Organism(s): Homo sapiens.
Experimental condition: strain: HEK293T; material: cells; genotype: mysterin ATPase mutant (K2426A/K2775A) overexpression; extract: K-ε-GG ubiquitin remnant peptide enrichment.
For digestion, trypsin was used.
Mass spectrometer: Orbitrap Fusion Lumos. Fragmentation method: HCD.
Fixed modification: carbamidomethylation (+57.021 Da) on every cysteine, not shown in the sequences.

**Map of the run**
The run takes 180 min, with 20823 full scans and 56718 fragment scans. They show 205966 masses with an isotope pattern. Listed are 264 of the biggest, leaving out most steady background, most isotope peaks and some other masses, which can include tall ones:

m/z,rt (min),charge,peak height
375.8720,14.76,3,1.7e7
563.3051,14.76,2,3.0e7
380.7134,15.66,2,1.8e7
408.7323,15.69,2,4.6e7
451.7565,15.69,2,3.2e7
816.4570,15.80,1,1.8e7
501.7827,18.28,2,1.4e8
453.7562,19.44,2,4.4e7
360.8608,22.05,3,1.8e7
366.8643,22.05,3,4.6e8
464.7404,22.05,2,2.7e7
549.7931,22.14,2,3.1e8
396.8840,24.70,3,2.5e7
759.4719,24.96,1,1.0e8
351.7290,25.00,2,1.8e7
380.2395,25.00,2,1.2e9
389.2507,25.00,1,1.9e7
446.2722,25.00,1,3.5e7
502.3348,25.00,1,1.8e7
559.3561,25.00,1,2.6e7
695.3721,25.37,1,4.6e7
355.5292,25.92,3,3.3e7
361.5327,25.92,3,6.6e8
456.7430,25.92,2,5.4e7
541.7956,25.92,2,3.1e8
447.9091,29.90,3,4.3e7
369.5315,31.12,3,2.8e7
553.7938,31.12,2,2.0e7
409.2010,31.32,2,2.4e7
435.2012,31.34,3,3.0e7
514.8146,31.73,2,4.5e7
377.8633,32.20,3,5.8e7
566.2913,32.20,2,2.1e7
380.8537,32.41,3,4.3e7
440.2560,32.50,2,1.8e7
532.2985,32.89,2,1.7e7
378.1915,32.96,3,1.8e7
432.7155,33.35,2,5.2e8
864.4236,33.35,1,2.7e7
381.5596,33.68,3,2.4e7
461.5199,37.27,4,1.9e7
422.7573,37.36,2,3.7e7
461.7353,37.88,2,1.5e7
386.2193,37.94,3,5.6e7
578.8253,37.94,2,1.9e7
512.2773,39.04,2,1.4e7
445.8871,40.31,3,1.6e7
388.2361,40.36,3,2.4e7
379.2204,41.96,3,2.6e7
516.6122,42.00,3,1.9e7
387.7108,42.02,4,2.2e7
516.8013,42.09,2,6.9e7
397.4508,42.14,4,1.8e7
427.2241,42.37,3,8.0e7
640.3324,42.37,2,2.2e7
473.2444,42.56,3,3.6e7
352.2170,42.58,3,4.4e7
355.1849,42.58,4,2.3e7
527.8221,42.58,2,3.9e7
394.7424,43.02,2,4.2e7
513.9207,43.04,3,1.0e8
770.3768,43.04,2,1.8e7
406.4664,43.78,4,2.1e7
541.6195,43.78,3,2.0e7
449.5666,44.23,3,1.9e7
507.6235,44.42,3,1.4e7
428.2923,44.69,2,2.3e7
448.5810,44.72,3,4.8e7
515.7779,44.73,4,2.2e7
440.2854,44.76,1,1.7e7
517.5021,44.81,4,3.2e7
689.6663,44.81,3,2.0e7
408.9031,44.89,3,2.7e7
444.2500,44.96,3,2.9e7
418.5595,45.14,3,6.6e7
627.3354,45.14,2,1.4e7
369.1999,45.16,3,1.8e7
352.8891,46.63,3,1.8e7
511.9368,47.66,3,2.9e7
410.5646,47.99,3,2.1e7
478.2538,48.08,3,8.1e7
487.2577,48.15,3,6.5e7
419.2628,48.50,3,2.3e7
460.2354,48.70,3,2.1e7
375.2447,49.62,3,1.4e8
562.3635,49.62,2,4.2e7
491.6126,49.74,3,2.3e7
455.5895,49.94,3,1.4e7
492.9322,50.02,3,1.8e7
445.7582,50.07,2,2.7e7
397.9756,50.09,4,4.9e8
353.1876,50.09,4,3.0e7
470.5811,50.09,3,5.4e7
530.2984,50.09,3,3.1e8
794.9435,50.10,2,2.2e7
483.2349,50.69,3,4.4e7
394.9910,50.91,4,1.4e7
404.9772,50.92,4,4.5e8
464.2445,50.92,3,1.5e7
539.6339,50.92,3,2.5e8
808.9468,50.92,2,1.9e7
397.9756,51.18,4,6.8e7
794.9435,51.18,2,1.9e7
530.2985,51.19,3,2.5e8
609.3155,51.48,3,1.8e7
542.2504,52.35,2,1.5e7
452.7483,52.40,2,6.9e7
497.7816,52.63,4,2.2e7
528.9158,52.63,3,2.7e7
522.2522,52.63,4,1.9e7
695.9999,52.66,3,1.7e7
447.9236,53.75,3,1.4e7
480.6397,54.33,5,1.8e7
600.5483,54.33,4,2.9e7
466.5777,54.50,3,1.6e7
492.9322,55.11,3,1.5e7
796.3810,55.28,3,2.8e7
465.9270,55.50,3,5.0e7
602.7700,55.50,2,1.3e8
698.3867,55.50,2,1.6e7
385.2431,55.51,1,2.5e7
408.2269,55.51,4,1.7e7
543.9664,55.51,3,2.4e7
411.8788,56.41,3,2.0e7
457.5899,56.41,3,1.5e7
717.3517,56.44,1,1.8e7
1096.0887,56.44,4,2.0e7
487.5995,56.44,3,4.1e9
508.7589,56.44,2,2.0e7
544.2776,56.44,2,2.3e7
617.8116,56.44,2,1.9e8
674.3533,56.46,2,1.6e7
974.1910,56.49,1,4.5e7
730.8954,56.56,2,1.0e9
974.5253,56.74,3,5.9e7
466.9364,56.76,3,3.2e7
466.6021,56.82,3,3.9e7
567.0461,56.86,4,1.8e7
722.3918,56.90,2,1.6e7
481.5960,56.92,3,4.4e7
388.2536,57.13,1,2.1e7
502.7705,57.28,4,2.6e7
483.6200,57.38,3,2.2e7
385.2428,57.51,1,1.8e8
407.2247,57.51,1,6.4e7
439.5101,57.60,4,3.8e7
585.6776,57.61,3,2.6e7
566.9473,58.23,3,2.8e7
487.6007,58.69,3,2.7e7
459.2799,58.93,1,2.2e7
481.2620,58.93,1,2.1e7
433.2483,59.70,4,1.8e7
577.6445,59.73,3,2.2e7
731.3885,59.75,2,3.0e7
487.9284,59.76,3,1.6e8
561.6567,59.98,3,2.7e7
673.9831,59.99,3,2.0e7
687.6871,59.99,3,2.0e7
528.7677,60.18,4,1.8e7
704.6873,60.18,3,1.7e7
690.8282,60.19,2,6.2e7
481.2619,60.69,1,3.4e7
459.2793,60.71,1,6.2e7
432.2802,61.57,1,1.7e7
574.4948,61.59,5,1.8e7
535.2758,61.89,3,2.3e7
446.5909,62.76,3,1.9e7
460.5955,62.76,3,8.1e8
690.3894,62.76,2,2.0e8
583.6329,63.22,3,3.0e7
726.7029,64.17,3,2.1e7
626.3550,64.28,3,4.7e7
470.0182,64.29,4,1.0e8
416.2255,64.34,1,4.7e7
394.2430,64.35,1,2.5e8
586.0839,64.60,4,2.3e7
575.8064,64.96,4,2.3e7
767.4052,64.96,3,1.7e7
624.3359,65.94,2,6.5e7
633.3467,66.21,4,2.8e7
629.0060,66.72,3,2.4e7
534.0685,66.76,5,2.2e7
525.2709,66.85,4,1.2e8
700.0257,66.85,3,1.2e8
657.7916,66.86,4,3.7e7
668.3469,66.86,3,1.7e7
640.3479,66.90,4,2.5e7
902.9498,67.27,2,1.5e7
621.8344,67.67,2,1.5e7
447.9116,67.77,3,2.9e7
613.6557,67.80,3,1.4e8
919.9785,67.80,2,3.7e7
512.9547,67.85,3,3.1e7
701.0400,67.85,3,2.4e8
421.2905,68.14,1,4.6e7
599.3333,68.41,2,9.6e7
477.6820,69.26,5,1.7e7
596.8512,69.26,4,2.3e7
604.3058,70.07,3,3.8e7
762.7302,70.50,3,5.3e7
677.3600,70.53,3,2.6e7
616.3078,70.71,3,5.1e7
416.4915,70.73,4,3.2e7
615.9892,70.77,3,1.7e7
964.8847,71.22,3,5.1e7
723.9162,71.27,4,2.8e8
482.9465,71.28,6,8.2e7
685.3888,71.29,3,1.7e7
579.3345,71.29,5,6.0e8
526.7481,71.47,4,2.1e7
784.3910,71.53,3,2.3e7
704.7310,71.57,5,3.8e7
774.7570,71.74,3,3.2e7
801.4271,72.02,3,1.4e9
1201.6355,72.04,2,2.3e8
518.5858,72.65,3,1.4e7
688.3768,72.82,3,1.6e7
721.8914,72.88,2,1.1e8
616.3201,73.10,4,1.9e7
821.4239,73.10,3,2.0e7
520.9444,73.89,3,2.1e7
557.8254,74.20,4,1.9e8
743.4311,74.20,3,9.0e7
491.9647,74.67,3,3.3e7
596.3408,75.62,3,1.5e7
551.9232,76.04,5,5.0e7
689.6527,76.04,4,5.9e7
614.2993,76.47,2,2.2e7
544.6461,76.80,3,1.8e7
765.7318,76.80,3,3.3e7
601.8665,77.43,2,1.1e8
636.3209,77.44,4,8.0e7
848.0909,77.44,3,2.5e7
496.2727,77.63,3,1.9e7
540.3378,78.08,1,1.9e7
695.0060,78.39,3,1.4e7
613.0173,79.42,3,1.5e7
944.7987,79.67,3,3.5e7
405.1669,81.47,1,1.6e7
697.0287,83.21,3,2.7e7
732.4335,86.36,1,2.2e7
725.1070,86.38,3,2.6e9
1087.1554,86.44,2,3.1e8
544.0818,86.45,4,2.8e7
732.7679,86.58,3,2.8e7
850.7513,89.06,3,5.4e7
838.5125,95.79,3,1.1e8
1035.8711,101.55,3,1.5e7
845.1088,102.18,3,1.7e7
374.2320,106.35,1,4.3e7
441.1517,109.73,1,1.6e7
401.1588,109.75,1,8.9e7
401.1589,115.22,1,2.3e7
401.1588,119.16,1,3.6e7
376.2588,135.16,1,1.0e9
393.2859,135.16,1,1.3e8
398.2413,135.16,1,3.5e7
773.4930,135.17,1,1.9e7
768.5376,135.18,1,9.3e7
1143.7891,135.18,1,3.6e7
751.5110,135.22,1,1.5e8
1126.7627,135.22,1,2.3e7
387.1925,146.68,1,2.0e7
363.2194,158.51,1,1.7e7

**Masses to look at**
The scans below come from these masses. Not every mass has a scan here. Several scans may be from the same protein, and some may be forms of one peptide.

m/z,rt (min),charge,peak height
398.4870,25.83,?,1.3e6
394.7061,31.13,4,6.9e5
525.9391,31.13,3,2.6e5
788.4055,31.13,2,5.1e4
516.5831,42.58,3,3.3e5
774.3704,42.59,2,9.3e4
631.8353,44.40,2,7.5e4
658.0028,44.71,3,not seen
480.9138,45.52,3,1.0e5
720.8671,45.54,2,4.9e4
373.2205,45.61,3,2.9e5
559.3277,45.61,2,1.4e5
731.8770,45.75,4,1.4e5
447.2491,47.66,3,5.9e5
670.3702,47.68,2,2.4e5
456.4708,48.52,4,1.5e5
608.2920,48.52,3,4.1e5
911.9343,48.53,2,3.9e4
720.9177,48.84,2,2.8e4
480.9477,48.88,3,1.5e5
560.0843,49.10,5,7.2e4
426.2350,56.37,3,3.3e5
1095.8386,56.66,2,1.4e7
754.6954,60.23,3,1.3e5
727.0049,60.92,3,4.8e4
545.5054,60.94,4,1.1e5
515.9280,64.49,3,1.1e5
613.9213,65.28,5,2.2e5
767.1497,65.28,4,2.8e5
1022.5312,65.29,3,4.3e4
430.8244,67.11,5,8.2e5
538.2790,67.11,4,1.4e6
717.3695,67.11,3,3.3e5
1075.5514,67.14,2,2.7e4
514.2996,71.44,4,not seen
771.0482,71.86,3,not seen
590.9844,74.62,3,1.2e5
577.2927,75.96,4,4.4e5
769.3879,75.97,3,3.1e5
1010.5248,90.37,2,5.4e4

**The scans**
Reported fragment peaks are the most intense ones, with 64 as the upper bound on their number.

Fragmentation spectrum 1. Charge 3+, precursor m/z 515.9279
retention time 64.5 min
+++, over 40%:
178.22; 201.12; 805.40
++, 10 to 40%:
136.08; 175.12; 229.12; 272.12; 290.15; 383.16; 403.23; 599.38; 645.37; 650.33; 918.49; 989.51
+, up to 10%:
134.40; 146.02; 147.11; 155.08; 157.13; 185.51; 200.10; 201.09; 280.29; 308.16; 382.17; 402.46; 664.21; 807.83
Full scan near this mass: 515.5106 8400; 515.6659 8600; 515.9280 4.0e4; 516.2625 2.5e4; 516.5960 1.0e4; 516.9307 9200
Candidate: DLQAEALCK[GG]LDR (0.99)
Source protein: BAG family molecular chaperone regulator 1 (BAG1, Q99933)
Matched peaks:
175.12 y1 +R
290.15 y2 +D
403.23 y3 +L
645.37 y4 +K[GG]
805.40 y5 +C
918.49 y6 +L
989.51 y7 +A
229.12 b2 +DL
650.33 y10-H2O²⁺
201.12 a2
200.10 int(QA)
201.09 int(AE)
272.12 int(AEA)

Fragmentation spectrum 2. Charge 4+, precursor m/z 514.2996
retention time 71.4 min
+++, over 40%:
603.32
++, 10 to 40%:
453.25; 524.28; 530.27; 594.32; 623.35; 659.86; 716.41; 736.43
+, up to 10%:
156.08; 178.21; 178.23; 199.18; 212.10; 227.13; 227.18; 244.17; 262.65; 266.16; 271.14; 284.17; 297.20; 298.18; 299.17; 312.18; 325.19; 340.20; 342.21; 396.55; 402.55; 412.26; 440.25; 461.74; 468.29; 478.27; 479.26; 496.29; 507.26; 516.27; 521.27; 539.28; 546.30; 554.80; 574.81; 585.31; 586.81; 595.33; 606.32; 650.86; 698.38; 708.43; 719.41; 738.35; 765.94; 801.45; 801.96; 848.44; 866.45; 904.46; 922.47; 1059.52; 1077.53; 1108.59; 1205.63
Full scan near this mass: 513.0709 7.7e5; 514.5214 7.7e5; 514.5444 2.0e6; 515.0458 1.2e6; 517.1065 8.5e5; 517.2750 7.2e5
Candidate: K[GG]VSVYLLTGLELYQKGK via the M+1 peak (0.35)
Source protein: Ubiquitin carboxyl-terminal hydrolase 28 (USP28, Q96RU2), if the peptide is right
Matched peaks:
623.35 y5
312.18 y5²⁺
736.43 y6 +L
342.21 b2 +K[GG]V
606.32 y5-NH3
719.41 y6-NH3
848.44 y7-NH3
325.19 b2-NH3
650.86 b11-NH3²⁺

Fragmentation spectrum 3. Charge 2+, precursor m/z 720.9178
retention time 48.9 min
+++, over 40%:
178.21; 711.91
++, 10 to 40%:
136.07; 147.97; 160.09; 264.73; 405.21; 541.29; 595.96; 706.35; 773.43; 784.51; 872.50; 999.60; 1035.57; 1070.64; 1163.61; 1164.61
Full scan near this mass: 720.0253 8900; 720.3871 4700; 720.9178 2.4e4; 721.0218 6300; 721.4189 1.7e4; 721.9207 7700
Candidate: QK[GG]ASQNLVVLAR (0.90)
Source protein: Protein unc-45 homolog A (UNC45A, Q9H3U1)
Matched peaks:
784.51 y7
999.60 y9 +SQ
1070.64 y10 +A
711.91 precursor-H2O²⁺

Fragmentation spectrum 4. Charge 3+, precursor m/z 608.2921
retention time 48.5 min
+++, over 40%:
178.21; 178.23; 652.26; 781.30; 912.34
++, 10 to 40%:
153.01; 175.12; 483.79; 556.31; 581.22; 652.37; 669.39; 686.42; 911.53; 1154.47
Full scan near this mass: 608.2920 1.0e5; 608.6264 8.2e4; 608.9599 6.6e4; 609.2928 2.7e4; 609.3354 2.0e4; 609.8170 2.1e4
Candidate: KAVEQLK[GG]MEACMDR (0.99)
Source protein: Guanine nucleotide-binding protein G(I)/G(S)/G(O) subunit gamma-4 (GNG4, P50150)
Matched peaks:
175.12 y1 +R
581.22 y4 +CMD
652.26 y5 +A
781.30 y6 +E
912.34 y7 +M
1154.47 y8 +K[GG]
556.31 b5
669.39 b6 +L
911.53 b7 +K[GG]
652.37 b6-NH3

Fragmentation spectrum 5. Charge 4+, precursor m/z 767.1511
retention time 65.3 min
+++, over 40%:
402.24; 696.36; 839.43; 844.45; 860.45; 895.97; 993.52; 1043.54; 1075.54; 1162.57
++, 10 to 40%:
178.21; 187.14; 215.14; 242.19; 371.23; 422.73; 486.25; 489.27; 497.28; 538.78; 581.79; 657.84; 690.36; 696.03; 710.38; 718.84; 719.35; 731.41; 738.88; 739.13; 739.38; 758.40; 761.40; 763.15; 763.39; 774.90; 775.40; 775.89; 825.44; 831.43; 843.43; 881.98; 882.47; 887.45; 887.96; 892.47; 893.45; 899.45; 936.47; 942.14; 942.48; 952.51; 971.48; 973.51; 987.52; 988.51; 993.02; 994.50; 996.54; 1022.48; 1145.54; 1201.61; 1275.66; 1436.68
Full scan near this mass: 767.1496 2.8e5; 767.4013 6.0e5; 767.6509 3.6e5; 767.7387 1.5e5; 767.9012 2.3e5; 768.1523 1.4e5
Candidate: LKEGLDISHLQGQEELLSSQEK[GG]SPGTK (0.99)
Source protein: Solute carrier family 12 member 2 (SLC12A2, P55011)
Matched peaks:
402.24 y4
489.27 y5 +S
731.41 y6 +K[GG]
860.45 y7 +E
988.51 y8 +Q
1075.54 y9 +S
1162.57 y10 +S
581.79 y10²⁺
1275.66 y11 +L
942.14 y25³⁺
738.88 y26⁴⁺ +K
242.19 b2 +LK
371.23 b3 +E
497.28 b9²⁺
710.38 b13²⁺
774.90 b14²⁺ +E
839.43 b15²⁺ +E
895.97 b16²⁺ +L
952.51 b17²⁺ +L
971.48 y8-NH3
486.25 y8-NH3²⁺
1145.54 y10-NH3
887.45 b16-NH3²⁺
987.52 b18-NH3²⁺
739.13 y26⁴⁺+i
739.38 y26⁴⁺+2i
775.40 b14²⁺+i
942.48 y25³⁺+i

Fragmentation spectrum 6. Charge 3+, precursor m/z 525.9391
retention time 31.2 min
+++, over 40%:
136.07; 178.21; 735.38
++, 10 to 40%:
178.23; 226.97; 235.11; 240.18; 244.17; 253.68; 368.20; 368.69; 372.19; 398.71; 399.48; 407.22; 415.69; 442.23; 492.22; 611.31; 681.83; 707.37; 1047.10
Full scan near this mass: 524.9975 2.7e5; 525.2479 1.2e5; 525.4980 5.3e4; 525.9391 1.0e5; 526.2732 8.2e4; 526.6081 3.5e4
Candidate: YAK[GG]QHVPEQHPK (0.90)
Source protein: Protein unc-45 homolog A (UNC45A, Q9H3U1)
Matched peaks:
244.17 y2 +PK
735.38 y6
368.20 y6²⁺
235.11 b2 +YA
492.22 int(PEQH)
136.07 imm(Y)

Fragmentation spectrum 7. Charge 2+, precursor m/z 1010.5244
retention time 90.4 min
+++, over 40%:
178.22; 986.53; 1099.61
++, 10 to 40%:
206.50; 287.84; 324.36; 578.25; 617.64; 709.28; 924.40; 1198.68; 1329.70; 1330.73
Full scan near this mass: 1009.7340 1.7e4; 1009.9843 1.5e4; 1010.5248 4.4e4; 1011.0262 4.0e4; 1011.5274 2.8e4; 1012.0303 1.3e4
Candidate: IDFSDIMVLGDINTK[GG]PK (0.70); alternatively IDFSDIMVLGDINTKPK[GG] (0.15)
Source protein: Solute carrier family 12 member 2 (SLC12A2, P55011)
Matched peaks for the first candidate:
986.53 y8
1099.61 y9 +L
1198.68 y10 +V
578.25 b5

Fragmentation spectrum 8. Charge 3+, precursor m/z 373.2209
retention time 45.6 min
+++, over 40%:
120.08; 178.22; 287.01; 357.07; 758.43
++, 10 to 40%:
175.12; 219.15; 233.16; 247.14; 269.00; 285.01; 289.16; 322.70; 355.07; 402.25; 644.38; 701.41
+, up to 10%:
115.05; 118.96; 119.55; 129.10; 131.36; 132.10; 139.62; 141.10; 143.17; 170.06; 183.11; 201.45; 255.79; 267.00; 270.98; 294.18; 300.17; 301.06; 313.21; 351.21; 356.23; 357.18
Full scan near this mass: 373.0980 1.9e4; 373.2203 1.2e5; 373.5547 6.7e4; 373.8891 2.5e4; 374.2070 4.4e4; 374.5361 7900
Candidate: VFIGGK[GG]INR (0.99)
Source protein: Solute carrier family 12 member 2 (SLC12A2, P55011)
Matched peaks:
175.12 y1 +R
289.16 y2 +N
402.25 y3 +I
644.38 y4 +K[GG]
322.70 y4²⁺
701.41 y5 +G
351.21 y5²⁺
758.43 y6 +G
247.14 b2 +VF
219.15 a2
115.05 int(GG)
300.17 int(GK[GG])
356.23 int(K[GG]I)
120.08 imm(F)

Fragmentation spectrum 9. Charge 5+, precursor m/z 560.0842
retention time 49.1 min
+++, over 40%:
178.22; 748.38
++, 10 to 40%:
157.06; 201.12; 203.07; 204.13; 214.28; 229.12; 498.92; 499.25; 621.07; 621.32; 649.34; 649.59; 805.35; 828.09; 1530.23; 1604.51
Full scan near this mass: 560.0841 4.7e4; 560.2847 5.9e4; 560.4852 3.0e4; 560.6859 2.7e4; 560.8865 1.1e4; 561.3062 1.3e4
Candidate: SDLDTSKPLSEKPITHK[GG]VEEEDGK (0.55)
Source protein: Solute carrier family 12 member 2 (SLC12A2, P55011), if the peptide is right
Matched peaks:
204.13 y2 +GK
805.35 y7
748.38 y12²⁺
499.25 y12³⁺
203.07 b2 +SD

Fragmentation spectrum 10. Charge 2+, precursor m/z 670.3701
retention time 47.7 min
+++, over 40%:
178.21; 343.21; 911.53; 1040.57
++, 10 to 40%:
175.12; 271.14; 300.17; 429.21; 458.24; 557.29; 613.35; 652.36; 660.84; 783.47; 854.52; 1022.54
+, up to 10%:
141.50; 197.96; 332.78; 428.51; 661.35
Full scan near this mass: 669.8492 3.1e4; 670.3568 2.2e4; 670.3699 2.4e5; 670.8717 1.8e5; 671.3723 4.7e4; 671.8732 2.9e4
Candidate: GK[GG]EGAIIVDPAR (0.99)
Source protein: Protein unc-45 homolog A (UNC45A, Q9H3U1)
Matched peaks:
175.12 y1 +R
343.21 y3 +PA
458.24 y4 +D
783.47 y7 +IIV
854.52 y8 +A
911.53 y9 +G
1040.57 y10 +E
300.17 b2 +GK[GG]
429.21 b3 +E

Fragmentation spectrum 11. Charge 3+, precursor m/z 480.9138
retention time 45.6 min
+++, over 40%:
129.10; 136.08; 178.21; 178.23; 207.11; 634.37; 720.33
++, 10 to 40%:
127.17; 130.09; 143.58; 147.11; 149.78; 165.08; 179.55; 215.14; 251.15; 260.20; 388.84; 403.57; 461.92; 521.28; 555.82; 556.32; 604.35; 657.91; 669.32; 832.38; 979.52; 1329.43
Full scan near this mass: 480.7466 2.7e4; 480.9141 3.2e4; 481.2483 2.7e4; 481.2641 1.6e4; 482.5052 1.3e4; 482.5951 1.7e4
Candidate: LHVGNISPTCTNK (0.90)
Source protein: RNA-binding protein 4 (RBM4, Q9BWF3)
Matched peaks:
147.11 y1 +K
720.33 y6
251.15 b2 +LH
521.28 b5 +VGN
634.37 b6 +I
129.10 y1-H2O
130.09 y1-NH3

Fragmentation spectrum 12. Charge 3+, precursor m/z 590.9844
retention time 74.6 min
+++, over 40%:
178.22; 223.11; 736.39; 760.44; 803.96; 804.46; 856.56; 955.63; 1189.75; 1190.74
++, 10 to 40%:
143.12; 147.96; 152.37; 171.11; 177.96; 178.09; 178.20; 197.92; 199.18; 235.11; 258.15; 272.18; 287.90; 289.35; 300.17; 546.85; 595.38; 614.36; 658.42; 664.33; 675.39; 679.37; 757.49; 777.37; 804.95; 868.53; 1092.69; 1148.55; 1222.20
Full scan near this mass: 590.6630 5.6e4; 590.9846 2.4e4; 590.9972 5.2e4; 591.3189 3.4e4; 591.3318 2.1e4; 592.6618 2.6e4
Candidate: LWPLLEK[GG]DSSLEAR (0.40)
Source protein: Serine/threonine-protein kinase 11-interacting protein (STK11IP, Q8N1F8), if the peptide is right
Matched peaks:
777.37 y7
1148.55 y9 +EK[GG]
736.39 y12²⁺ +PLL
300.17 b2 +LW
272.18 a2
Further peaks fit a co-eluting peptide: YSGLCPHVVVLVATVR/3 at m/z 590.66, with y7 757.49, y8 856.56, y9 955.63, y10 1092.69

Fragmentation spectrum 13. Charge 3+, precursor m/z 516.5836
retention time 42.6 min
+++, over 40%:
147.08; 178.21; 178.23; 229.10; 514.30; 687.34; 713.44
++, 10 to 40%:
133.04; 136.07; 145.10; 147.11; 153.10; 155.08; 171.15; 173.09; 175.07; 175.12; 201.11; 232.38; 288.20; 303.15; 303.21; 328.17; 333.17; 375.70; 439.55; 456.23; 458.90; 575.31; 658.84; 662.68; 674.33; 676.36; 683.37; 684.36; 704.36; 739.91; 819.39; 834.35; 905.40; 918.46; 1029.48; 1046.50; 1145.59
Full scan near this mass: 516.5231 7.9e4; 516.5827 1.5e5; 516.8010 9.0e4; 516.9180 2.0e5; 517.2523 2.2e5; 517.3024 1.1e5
Candidate: SSPMVQVDEK[GG]GEK (0.98)
Source protein: La-related protein 4 (LARP4, Q71RC2)
Matched peaks:
147.11 y1 +K
333.17 y3 +GE
575.31 y4 +K[GG]
704.36 y5 +E
819.39 y6 +D
918.46 y7 +V
1046.50 y8 +Q
1145.59 y9 +V
687.34 y11²⁺ +PM
175.07 b2 +SS
1029.48 y8-NH3
147.08 a2
328.17 int(PMV)
456.23 int(PMVQ)

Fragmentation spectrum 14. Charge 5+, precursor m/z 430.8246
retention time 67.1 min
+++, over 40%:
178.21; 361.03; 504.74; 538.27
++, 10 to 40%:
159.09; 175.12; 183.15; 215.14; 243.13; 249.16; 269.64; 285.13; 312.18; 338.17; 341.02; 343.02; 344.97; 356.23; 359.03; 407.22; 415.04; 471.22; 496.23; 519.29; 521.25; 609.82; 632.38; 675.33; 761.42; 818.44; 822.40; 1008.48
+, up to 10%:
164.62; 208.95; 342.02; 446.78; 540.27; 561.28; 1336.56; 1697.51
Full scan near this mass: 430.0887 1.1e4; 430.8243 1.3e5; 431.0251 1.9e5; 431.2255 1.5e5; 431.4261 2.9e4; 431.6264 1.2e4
Candidate: K[GG]LYLEGNPLWFHPEHR (0.99)
Source protein: Serine/threonine-protein kinase 11-interacting protein (STK11IP, Q8N1F8)
Matched peaks:
175.12 y1 +R
312.18 y2 +H
538.27 y4 +PE
269.64 y4²⁺
675.33 y5 +H
338.17 y5²⁺
822.40 y6 +F
1008.48 y7 +W
504.74 y7²⁺
561.28 y8²⁺ +L
609.82 y9²⁺ +P
356.23 b2 +K[GG]L
519.29 b3 +Y
632.38 b4 +L
761.42 b5 +E
818.44 b6 +G
521.25 y4-NH3
496.23 y7-NH3²⁺
215.14 int(LE-CO)
243.13 int(LE)
285.13 int(FH)
159.09 imm(W)

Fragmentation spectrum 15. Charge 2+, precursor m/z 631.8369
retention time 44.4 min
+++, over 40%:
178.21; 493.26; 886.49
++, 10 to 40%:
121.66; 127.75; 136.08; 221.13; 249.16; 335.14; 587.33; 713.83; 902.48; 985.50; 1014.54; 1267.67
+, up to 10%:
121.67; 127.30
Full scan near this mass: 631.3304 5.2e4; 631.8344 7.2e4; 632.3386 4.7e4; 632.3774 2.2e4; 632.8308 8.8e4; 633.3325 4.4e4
Candidate: TFQGK[GG]PIMAR (0.90)
Source protein: La-related protein 4 (LARP4, Q71RC2)
Matched peaks:
587.33 y5
1014.54 y8 +QGK[GG]
886.49 b7
221.13 a2

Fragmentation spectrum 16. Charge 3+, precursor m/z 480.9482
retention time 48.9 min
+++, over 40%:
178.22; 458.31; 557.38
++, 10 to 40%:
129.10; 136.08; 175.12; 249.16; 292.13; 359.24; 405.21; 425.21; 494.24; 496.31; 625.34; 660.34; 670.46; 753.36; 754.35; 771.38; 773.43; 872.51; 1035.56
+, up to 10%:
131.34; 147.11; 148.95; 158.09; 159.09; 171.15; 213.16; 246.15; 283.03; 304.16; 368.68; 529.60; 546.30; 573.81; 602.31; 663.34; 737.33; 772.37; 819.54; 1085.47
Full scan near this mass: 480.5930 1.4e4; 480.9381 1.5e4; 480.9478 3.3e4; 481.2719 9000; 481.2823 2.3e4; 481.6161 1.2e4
Candidate: QK[GG]ASQNLVVLAR (0.99)
Source protein: Protein unc-45 homolog A (UNC45A, Q9H3U1)
Matched peaks:
175.12 y1 +R
246.15 y2 +A
359.24 y3 +L
458.31 y4 +V
557.38 y5 +V
670.46 y6 +L
771.38 b6
158.09 y1-NH3
425.21 b3-NH3
753.36 b6-H2O
754.35 b6-NH3
625.34 b11-NH3²⁺
213.16 int(LV)

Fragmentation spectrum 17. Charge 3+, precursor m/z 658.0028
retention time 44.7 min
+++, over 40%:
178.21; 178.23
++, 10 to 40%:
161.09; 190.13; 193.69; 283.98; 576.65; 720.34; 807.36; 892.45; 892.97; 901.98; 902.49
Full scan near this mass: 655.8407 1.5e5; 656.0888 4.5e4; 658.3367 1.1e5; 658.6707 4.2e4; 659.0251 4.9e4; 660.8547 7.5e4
Candidate: TSTK[GG]LHVGNISPTCTNK (0.60)
Source protein: RNA-binding protein 4 (RBM4, Q9BWF3), if the peptide is right
Matched peaks:
720.34 y6
807.36 y7 +S
892.45 y15²⁺
161.09 a2

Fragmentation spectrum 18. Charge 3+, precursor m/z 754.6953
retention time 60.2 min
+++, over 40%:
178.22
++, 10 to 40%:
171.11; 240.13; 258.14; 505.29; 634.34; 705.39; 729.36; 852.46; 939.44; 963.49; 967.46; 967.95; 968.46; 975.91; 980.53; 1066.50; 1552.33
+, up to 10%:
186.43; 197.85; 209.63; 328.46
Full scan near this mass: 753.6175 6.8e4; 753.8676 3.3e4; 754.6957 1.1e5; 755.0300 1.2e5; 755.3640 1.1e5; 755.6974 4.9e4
Candidate: LGSAGGTDFSM[Oxidation]K[GG]QFAEGSTLK (0.90)
Source protein: Protein unc-45 homolog A (UNC45A, Q9H3U1)
Matched peaks:
505.29 y5
634.34 y6 +E
705.39 y7 +A
967.46 y17²⁺
171.11 b2 +LG
258.14 b3 +S
963.49 y9-NH3
1066.50 y20-NH3²⁺
240.13 b3-H2O

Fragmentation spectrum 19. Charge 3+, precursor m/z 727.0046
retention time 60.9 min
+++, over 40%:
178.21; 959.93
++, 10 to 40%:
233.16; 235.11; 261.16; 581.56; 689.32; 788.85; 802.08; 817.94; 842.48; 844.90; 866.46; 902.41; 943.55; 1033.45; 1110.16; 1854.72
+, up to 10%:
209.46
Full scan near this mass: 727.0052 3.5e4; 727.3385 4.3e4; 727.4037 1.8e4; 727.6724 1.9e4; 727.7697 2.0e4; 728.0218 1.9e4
Candidate: LFDDLK[GG]CDAERENFHR (0.90)
Source protein: Protein unc-45 homolog A (UNC45A, Q9H3U1)
Matched peaks:
844.90 y12²⁺
902.41 y13²⁺ +D
959.93 y14²⁺ +D
1033.45 y15²⁺ +F
261.16 b2 +LF
233.16 a2

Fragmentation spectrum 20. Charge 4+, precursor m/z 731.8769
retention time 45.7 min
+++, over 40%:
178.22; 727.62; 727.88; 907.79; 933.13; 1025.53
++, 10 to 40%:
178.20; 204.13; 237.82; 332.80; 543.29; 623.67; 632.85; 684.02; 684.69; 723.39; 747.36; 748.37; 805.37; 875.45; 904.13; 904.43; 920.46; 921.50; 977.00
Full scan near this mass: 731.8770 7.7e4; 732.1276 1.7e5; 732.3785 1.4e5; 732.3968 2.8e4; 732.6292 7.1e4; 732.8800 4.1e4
Candidate: KSDLDTSKPLSEKPITHK[GG]VEEEDGK (0.80); alternatively KSDLDTSKPLSEK[GG]PITHKVEEEDGK (0.05)
Source protein: Solute carrier family 12 member 2 (SLC12A2, P55011)
Matched peaks for the first candidate:
204.13 y2 +GK
805.37 y7
748.37 y12²⁺
920.46 y15²⁺ +SEK
977.00 y16²⁺ +L
1025.53 y17²⁺ +P
684.02 y17³⁺
747.36 b7
875.45 b8 +K
543.29 b10²⁺ +PL
907.79 b23³⁺
727.62 precursor-NH3⁴⁺
727.88 precursor-NH3⁴⁺+i

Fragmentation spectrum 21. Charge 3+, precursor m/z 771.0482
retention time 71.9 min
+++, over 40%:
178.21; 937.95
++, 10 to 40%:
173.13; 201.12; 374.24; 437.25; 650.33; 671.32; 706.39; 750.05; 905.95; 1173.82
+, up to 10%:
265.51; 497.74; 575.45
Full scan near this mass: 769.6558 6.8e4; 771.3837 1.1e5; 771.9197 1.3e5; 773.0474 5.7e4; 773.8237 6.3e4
Candidate: no peptide assigned

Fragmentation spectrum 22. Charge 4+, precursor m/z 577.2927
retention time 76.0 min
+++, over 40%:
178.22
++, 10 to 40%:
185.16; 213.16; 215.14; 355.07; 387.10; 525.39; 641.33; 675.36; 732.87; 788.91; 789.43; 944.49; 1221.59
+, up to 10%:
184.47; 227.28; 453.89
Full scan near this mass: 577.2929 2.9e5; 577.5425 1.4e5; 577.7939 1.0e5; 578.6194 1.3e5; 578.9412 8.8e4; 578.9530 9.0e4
Candidate: VLECDIIK[GG]NYGFVHIEDK (0.90)
Source protein: RNA-binding protein 4 (RBM4, Q9BWF3) (or a close relative)
Matched peaks:
641.33 y5
944.49 y8 +GFV
1221.59 y10 +NY
788.91 y12²⁺ +IK[GG]
213.16 b2 +VL
185.16 a2

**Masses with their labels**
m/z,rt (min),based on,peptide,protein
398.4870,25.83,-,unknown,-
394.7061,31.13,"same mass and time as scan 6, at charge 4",YAK[GG]QHVPEQHPK,UNC45A
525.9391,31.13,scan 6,YAK[GG]QHVPEQHPK,UNC45A
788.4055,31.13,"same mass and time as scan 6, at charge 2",YAK[GG]QHVPEQHPK,UNC45A
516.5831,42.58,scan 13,SSPMVQVDEK[GG]GEK,LARP4
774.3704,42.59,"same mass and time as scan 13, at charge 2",SSPMVQVDEK[GG]GEK,LARP4
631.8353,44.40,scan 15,TFQGK[GG]PIMAR,LARP4
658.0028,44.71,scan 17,TSTK[GG]LHVGNISPTCTNK (uncertain),"RBM4, if the peptide is right"
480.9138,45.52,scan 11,LHVGNISPTCTNK,RBM4
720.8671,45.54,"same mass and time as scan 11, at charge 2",LHVGNISPTCTNK,RBM4
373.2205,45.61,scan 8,VFIGGK[GG]INR,SLC12A2
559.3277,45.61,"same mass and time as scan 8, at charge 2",VFIGGK[GG]INR,SLC12A2
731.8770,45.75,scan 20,KSDLDTSKPLSEKPITHK[GG]VEEEDGK (site uncertain),SLC12A2
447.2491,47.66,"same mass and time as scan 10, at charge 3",GK[GG]EGAIIVDPAR,UNC45A
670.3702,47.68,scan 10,GK[GG]EGAIIVDPAR,UNC45A
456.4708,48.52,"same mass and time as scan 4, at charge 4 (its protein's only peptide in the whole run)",KAVEQLK[GG]MEACMDR,GNG4 (rests on one peptide)
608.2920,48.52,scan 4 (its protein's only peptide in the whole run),KAVEQLK[GG]MEACMDR,GNG4 (rests on one peptide)
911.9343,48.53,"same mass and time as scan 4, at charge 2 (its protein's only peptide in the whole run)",KAVEQLK[GG]MEACMDR,GNG4 (rests on one peptide)
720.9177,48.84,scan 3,QK[GG]ASQNLVVLAR,UNC45A
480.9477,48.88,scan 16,QK[GG]ASQNLVVLAR,UNC45A
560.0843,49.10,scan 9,SDLDTSKPLSEKPITHK[GG]VEEEDGK (uncertain),"SLC12A2, if the peptide is right"
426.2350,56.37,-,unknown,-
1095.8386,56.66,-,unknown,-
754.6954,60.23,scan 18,LGSAGGTDFSM[Oxidation]K[GG]QFAEGSTLK,UNC45A
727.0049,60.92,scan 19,LFDDLK[GG]CDAERENFHR,UNC45A
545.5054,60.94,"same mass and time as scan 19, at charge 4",LFDDLK[GG]CDAERENFHR,UNC45A
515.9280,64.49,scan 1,DLQAEALCK[GG]LDR,BAG1
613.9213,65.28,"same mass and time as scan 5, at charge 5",LKEGLDISHLQGQEELLSSQEK[GG]SPGTK,SLC12A2
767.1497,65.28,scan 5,LKEGLDISHLQGQEELLSSQEK[GG]SPGTK,SLC12A2
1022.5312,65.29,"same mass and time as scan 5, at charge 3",LKEGLDISHLQGQEELLSSQEK[GG]SPGTK,SLC12A2
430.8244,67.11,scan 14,K[GG]LYLEGNPLWFHPEHR,STK11IP
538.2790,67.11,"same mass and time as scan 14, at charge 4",K[GG]LYLEGNPLWFHPEHR,STK11IP
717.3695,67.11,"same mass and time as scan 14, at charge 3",K[GG]LYLEGNPLWFHPEHR,STK11IP
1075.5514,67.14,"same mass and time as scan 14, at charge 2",K[GG]LYLEGNPLWFHPEHR,STK11IP
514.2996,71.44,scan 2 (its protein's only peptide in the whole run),K[GG]VSVYLLTGLELYQKGK via the M+1 peak (only a guess),"USP28, if the peptide is right (rests on one peptide)"
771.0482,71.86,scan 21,unknown,-
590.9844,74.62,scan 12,LWPLLEK[GG]DSSLEAR (only a guess),"STK11IP, if the peptide is right"
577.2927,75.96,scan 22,VLECDIIK[GG]NYGFVHIEDK,RBM4 (or a close relative)
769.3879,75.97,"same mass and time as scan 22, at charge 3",VLECDIIK[GG]NYGFVHIEDK,RBM4 (or a close relative)
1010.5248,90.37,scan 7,IDFSDIMVLGDINTK[GG]PK (site uncertain),SLC12A2

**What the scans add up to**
- Scans 3, 6, 10, 16, 18 and 19: 5 peptides of Protein unc-45 homolog A (UNC45A, Q9H3U1). These scans cover residues 172-183, 278-289, 378-393, 505-525 and 615-626 of its 944 residues.
- Scans 5, 7, 8 and 20: 4 peptides of Solute carrier family 12 member 2 (SLC12A2, P55011). These scans cover residues 922-948, 959-983, 1056-1064 and 1081-1097 of its 1212 residues. Scan 9 may belong here too.
- Scans 11 and 22: 2 peptides of RNA-binding protein 4 (RBM4, Q9BWF3). These scans cover residues 28-45 and 80-92 of its 364 residues. 1 of the peptides could also come from a close relative. Scan 17 may belong here too.
- Scans 13 and 15: 2 peptides of La-related protein 4 (LARP4, Q71RC2). These scans cover residues 179-191 and 261-270 of its 724 residues.